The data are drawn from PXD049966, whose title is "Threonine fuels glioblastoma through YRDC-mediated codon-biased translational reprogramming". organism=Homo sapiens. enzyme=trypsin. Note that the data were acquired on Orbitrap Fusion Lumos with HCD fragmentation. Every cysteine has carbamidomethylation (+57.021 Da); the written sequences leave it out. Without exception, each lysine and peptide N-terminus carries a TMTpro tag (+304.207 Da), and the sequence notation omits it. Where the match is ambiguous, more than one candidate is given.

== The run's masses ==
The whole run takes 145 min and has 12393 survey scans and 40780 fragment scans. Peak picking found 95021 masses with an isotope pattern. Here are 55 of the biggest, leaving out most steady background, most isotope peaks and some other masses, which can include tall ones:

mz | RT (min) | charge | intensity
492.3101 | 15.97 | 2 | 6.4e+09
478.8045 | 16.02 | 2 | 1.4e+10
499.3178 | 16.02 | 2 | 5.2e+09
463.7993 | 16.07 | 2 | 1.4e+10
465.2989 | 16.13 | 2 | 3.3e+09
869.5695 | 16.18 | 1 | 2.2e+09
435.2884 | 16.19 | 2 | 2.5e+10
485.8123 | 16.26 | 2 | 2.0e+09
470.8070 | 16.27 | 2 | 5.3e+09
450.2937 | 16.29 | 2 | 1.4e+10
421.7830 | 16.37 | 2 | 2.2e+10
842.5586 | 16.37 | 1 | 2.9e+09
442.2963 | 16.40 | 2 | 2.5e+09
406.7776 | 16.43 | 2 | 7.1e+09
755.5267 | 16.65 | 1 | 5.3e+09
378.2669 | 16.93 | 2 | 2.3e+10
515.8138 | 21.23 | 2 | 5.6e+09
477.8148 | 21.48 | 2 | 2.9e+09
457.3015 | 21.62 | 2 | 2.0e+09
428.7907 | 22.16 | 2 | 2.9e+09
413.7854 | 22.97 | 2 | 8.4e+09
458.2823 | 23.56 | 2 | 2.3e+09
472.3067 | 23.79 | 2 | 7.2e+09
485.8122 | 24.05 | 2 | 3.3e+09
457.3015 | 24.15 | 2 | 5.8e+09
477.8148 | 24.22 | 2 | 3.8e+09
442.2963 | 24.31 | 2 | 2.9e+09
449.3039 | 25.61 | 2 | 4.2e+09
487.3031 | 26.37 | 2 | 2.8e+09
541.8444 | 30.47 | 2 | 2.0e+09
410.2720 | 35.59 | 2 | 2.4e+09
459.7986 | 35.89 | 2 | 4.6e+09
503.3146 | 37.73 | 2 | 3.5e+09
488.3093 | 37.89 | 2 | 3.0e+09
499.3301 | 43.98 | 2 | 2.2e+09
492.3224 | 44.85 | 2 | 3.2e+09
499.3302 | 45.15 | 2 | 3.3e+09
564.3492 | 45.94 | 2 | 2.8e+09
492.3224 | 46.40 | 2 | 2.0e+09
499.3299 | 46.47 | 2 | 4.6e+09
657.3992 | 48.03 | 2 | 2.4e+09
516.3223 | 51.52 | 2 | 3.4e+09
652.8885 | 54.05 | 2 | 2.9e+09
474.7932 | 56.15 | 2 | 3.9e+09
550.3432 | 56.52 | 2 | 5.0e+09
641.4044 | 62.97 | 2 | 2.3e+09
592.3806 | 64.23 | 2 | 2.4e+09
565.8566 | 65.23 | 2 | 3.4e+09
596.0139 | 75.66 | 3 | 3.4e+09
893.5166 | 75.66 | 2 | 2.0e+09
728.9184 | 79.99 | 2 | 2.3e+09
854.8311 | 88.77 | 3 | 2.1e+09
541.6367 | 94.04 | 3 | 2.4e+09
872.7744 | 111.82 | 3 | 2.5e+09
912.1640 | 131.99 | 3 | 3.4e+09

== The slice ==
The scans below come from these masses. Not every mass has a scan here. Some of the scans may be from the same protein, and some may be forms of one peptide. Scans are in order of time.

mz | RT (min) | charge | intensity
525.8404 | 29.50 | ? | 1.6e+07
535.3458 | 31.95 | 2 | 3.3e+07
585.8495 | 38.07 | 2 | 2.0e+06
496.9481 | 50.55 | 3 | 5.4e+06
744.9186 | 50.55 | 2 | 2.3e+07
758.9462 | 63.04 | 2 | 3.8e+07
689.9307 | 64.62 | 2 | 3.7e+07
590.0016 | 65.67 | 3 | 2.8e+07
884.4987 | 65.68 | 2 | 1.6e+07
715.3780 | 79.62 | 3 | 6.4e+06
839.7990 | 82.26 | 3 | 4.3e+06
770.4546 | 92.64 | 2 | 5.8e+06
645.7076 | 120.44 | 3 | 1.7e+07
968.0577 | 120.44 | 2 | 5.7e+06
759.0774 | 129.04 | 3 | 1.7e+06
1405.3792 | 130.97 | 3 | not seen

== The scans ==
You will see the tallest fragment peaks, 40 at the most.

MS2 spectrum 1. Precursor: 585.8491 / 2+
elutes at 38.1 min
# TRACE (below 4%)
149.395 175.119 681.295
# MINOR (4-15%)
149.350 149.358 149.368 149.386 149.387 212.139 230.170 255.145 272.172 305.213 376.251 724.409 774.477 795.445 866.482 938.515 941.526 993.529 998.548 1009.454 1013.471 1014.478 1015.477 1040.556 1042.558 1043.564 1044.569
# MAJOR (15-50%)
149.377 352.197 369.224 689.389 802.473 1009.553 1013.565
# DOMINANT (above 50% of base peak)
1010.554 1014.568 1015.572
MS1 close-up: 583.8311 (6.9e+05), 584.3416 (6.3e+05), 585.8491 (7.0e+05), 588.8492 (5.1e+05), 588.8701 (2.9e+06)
Best candidate: AAGGQLPPR
Posterior probability: 99%
Source protein: Leucine-rich repeat-containing protein 47 (LRRC47, Q8N1G4)
Ions assigned: 175.119 -> y1, 272.172 -> y2, 369.224 -> y3, 724.409 -> y7, 795.445 -> y8, 376.251 -> b1, 689.389 -> b5, 802.473 -> b6, 255.145 -> y2-NH3, 352.197 -> y3-NH3, 774.477 -> a6, 305.213 -> intact tag

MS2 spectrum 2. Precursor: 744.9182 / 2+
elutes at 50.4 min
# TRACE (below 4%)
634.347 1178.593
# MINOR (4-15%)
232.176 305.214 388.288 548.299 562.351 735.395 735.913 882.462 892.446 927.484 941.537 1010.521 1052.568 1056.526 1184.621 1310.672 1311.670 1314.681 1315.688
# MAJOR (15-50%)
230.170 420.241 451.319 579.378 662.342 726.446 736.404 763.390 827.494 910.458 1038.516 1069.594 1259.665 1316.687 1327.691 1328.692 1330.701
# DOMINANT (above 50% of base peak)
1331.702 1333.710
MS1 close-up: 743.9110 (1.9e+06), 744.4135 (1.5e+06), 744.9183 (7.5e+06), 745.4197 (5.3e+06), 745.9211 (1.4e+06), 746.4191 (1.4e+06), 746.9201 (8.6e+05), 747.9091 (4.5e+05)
Best candidate: DQNTFQK
Posterior probability: 99%
Source protein: FAST kinase domain-containing protein 4 (TBRG4, Q969Z0)
Ions assigned: 451.319 -> y1, 579.378 -> y2, 726.446 -> y3, 827.494 -> y4, 941.537 -> y5, 1069.594 -> y6, 420.241 -> b1, 548.299 -> b2, 662.342 -> b3, 763.390 -> b4, 910.458 -> b5, 1038.516 -> b6, 562.351 -> y2-NH3, 1052.568 -> y6-NH3, 892.446 -> b5-H2O, 634.347 -> a3, 735.395 -> a4, 882.462 -> a5, 1010.521 -> a6, 735.913 -> prec-H2O^2+, 736.404 -> prec-NH3^2+, 305.214 -> intact tag

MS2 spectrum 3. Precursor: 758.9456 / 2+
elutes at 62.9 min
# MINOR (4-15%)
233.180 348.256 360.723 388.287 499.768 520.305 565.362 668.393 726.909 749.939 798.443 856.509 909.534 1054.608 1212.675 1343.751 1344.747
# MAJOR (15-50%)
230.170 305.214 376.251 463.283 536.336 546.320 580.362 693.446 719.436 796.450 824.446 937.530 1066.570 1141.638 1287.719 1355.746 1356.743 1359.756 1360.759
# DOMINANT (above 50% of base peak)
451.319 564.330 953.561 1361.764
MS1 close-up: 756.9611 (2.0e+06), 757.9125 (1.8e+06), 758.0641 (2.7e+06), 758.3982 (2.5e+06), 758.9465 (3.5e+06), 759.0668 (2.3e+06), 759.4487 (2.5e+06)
Best candidate: ASTPYIEK
Posterior probability: 99%
Source protein: FAST kinase domain-containing protein 4 (TBRG4, Q969Z0)
Ions assigned: 451.319 -> y1, 580.362 -> y2, 693.446 -> y3, 856.509 -> y4, 953.561 -> y5, 1054.608 -> y6, 1141.638 -> y7, 376.251 -> b1, 463.283 -> b2, 564.330 -> b3, 824.446 -> b5, 937.530 -> b6, 1066.570 -> b7, 546.320 -> b3-H2O, 348.256 -> a1, 536.336 -> a3, 796.450 -> a5, 909.534 -> a6, 749.939 -> prec-H2O^2+, 305.214 -> intact tag

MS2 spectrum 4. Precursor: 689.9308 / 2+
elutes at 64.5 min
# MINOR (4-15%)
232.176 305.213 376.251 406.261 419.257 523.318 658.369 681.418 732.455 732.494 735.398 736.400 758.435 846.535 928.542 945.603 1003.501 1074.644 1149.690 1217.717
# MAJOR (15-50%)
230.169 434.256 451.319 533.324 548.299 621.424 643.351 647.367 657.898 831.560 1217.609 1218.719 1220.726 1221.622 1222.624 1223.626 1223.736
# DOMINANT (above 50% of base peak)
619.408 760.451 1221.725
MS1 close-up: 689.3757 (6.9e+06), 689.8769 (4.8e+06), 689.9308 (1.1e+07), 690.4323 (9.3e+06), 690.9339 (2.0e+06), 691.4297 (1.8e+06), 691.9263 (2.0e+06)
Best candidate: NEPIGLK
Posterior probability: 90%
Source protein: Katanin p80 WD40 repeat-containing subunit B1 (KATNB1, Q9BVA0)
Ions assigned: 451.319 -> y1, 621.424 -> y3, 831.560 -> y5, 419.257 -> b1, 548.299 -> b2, 758.435 -> b4, 928.542 -> b6, 681.418 -> prec-NH3^2+, 305.213 -> intact tag

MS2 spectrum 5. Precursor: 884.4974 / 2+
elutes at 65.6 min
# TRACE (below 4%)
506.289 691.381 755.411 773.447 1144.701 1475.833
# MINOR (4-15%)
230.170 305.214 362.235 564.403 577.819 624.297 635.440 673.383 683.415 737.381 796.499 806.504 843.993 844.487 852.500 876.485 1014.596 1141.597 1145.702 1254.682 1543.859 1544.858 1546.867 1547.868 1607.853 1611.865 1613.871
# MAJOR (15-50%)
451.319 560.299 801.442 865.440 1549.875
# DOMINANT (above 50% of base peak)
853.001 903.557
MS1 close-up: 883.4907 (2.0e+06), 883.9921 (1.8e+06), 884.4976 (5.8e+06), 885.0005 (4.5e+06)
Best candidate: GM[+15.9949]DLQPGNALK
Posterior probability: 99%
Source protein: Leucine-rich repeat-containing protein 47 (LRRC47, Q8N1G4)
Ions assigned: 451.319 -> y1, 564.403 -> y2, 635.440 -> y3, 806.504 -> y5, 903.557 -> y6, 1144.701 -> y8, 362.235 -> b1, 624.297 -> b3, 737.381 -> b4, 865.440 -> b5, 1014.596 -> y7-NH3, 560.299 -> b3-CH4SO, 673.383 -> b4-CH4SO, 801.442 -> b5-CH4SO, 852.500 -> prec-CH4SO^2+, 305.214 -> intact tag

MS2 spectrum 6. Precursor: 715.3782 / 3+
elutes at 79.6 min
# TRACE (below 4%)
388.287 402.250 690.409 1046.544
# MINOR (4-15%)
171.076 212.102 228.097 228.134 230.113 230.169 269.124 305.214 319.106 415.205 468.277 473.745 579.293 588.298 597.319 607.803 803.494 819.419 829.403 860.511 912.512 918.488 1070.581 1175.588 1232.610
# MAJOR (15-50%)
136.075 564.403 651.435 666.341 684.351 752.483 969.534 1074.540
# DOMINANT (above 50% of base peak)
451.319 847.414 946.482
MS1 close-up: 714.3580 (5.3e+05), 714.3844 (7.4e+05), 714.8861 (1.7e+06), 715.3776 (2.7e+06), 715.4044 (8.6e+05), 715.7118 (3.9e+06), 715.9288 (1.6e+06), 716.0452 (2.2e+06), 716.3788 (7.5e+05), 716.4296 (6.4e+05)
Best candidate: YESYVQTGCTSLK
Posterior probability: 99%
Source protein: Katanin p80 WD40 repeat-containing subunit B1 (KATNB1, Q9BVA0)
Ions assigned: 451.319 -> y1, 564.403 -> y2, 651.435 -> y3, 752.483 -> y4, 912.512 -> y5, 969.534 -> y6, 1070.581 -> y7, 468.277 -> b1, 597.319 -> b2, 684.351 -> b3, 847.414 -> b4, 946.482 -> b5, 1074.540 -> b6, 1175.588 -> b7, 1232.610 -> b8, 666.341 -> b3-H2O, 829.403 -> b4-H2O, 819.419 -> a4, 918.488 -> a5, 1046.544 -> a6, 212.102 -> internal QT-H2O, 228.134 -> internal VQ, 230.113 -> internal QT, 319.106 -> internal TGC, 136.075 -> imm. Y, 305.214 -> intact tag

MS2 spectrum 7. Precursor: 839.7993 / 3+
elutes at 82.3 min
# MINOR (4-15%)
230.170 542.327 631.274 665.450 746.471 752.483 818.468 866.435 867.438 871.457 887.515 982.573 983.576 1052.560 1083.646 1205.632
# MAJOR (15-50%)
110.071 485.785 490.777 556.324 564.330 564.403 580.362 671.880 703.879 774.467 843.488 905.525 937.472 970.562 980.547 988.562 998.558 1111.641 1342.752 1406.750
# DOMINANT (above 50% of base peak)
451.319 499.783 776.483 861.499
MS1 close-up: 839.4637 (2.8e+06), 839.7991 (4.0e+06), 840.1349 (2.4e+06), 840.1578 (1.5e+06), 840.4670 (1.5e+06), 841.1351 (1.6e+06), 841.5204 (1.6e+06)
Best candidate: ATSPISHLPGSLM[+15.9949]EPVEK
Posterior probability: 98%
Source protein: FAST kinase domain-containing protein 4 (TBRG4, Q969Z0)
Ions assigned: 451.319 -> y1, 580.362 -> y2, 776.483 -> y4, 905.525 -> y5, 1052.560 -> y6, 1406.750 -> y10, 703.879 -> y10^2+, 564.330 -> b3, 774.467 -> b5, 861.499 -> b6, 998.558 -> b7, 499.783 -> b7^2+, 1111.641 -> b8, 556.324 -> b8^2+, 871.457 -> b14^2+, 887.515 -> y5-H2O, 988.562 -> y6-CH4SO, 1342.752 -> y10-CH4SO, 671.880 -> y10-CH4SO^2+, 843.488 -> b6-H2O, 980.547 -> b7-H2O, 490.777 -> b7-H2O^2+, 746.471 -> a5, 970.562 -> a7, 1083.646 -> a8, 818.468 -> prec-CH4SO^3+, 631.274 -> internal PGSLM[+15.9949]E, 110.071 -> imm. H

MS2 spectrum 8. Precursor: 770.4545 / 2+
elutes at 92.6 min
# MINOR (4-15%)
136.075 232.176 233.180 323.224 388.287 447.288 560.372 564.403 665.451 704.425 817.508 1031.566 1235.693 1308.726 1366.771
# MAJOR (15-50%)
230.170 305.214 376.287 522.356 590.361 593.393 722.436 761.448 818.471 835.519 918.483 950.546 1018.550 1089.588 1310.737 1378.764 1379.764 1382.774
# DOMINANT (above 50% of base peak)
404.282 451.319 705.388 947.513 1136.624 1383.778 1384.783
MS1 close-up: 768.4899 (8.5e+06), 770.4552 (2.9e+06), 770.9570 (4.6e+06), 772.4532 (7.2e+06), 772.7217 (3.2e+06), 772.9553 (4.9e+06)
Best candidate: VWDLEAAK
Posterior probability: 99%
Source protein: Katanin p80 WD40 repeat-containing subunit B1 (KATNB1, Q9BVA0)
Ions assigned: 451.319 -> y1, 522.356 -> y2, 593.393 -> y3, 722.436 -> y4, 835.519 -> y5, 950.546 -> y6, 1136.624 -> y7, 404.282 -> b1, 590.361 -> b2, 705.388 -> b3, 818.471 -> b4, 947.513 -> b5, 1018.550 -> b6, 1089.588 -> b7, 704.425 -> y4-H2O, 817.508 -> y5-H2O, 376.287 -> a1, 761.448 -> prec-H2O^2+, 305.214 -> intact tag

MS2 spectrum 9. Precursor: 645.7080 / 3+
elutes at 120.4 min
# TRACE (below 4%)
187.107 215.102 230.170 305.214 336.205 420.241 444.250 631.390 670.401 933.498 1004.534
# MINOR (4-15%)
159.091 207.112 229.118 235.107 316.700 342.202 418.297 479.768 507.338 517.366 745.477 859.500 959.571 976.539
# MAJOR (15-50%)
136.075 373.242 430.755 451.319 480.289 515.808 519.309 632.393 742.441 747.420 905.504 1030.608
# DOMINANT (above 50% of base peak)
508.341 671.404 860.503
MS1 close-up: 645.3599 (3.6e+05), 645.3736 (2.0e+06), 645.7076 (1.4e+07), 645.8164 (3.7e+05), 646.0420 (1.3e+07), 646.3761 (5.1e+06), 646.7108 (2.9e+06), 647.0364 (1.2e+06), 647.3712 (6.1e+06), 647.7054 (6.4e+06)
Best candidate: DVLLDVAYAYGK
Posterior probability: 99%
Source protein: FAST kinase domain-containing protein 4 (TBRG4, Q969Z0)
Ions assigned: 451.319 -> y1, 508.341 -> y2, 671.404 -> y3, 336.205 -> y3^2+, 742.441 -> y4, 905.504 -> y5, 976.539 -> y6, 420.241 -> b1, 519.309 -> b2, 632.393 -> b3, 745.477 -> b4, 860.503 -> b5, 959.571 -> b6, 1030.608 -> b7, 187.107 -> internal DV-CO, 207.112 -> internal AY-CO, 215.102 -> internal DV, 229.118 -> internal LD, 235.107 -> internal AY, 342.202 -> internal LLD, 136.075 -> imm. Y, 305.214 -> intact tag

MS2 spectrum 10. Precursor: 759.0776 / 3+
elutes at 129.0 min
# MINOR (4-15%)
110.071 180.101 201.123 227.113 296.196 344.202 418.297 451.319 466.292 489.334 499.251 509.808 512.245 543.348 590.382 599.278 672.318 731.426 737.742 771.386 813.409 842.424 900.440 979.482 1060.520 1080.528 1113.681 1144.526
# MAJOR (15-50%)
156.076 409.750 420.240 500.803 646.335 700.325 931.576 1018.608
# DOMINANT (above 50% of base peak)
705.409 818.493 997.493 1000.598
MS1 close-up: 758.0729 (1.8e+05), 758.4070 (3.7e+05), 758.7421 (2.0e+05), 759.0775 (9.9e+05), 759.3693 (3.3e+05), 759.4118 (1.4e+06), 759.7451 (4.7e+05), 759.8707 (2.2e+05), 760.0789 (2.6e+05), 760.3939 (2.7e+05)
Best candidate: LATDLLSLM[+15.9949]PSLTSGEVAH
Posterior probability: 99%
Source protein: FAST kinase domain-containing protein 4 (TBRG4, Q969Z0)
Ions assigned: 156.076 -> y1, 227.113 -> y2, 512.245 -> y5, 599.278 -> y6, 700.325 -> y7, 813.409 -> y8, 900.440 -> y9, 997.493 -> y10, 499.251 -> y10^2+, 1144.526 -> y11, 418.297 -> b1, 489.334 -> b2, 590.382 -> b3, 705.409 -> b4, 818.493 -> b5, 931.576 -> b6, 1018.608 -> b7, 979.482 -> y10-H2O, 1080.528 -> y11-CH4SO, 1000.598 -> b7-H2O, 1113.681 -> b8-H2O, 737.742 -> prec-CH4SO^3+, 201.123 -> internal LS, 110.071 -> imm. H

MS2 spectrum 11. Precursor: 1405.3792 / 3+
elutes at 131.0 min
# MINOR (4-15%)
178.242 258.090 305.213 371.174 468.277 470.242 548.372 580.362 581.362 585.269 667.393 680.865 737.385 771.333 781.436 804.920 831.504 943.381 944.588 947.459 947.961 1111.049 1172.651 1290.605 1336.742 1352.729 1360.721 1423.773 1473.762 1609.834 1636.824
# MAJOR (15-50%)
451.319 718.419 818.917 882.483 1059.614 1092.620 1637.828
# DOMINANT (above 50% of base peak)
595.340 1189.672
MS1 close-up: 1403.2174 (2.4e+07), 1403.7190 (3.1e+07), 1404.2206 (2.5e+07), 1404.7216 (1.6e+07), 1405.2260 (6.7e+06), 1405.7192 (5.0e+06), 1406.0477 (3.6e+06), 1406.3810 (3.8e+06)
Best candidate: YLHLLDGNENYPCLVDADGDVISFPPITNSEK
Posterior probability: 99%
Source protein: Leucine-rich repeat-containing protein 47 (LRRC47, Q8N1G4)
Ions assigned: 451.319 -> y1, 580.362 -> y2, 667.393 -> y3, 781.436 -> y4, 882.483 -> y5, 1092.620 -> y7, 1189.672 -> y8, 595.340 -> y8^2+, 1336.742 -> y9, 1423.773 -> y10, 468.277 -> b1, 581.362 -> b2, 718.419 -> b3, 831.504 -> b4, 944.588 -> b5, 1059.614 -> b6, 1473.762 -> b10, 737.385 -> b10^2+, 1636.824 -> b11, 818.917 -> b11^2+, 947.459 -> b13^2+, 1111.049 -> b16^2+, 1172.651 -> y8-NH3, 258.090 -> internal PC, 371.174 -> internal PCL, 470.242 -> internal PCLV, 585.269 -> internal PCLVD, 305.213 -> intact tag, 947.961 -> b13^2+ isotope, 1637.828 -> b11 isotope

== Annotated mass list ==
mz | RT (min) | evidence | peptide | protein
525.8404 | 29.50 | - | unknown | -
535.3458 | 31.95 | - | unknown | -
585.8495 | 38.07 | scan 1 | AAGGQLPPR | LRRC47
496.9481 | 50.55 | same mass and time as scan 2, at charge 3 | DQNTFQK | TBRG4
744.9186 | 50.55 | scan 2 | DQNTFQK | TBRG4
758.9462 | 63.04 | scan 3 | ASTPYIEK | TBRG4
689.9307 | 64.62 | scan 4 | NEPIGLK | KATNB1
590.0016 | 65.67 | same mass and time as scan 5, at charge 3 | GM[+15.9949]DLQPGNALK | LRRC47
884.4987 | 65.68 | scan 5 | GM[+15.9949]DLQPGNALK | LRRC47
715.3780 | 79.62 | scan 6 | YESYVQTGCTSLK | KATNB1
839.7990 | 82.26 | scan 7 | ATSPISHLPGSLM[+15.9949]EPVEK | TBRG4
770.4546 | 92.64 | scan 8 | VWDLEAAK | KATNB1
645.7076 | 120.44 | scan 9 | DVLLDVAYAYGK | TBRG4
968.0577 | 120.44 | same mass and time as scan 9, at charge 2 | DVLLDVAYAYGK | TBRG4
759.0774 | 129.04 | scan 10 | LATDLLSLM[+15.9949]PSLTSGEVAH | TBRG4
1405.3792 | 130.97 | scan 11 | YLHLLDGNENYPCLVDADGDVISFPPITNSEK | LRRC47

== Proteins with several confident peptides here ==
- Scans 1, 5 and 11: 3 peptides of Leucine-rich repeat-containing protein 47 (LRRC47, Q8N1G4). These scans cover residues 37-45, 343-353 and 438-469 of its 583 residues.
- Scans 2, 3, 7, 9 and 10: 5 peptides of FAST kinase domain-containing protein 4 (TBRG4, Q969Z0). These scans cover residues 43-60, 63-70, 293-304, 316-334 and 447-453 of its 631 residues.
- Scans 4, 6 and 8: 3 peptides of Katanin p80 WD40 repeat-containing subunit B1 (KATNB1, Q9BVA0). These scans cover residues 89-96, 460-466 and 571-583 of its 655 residues.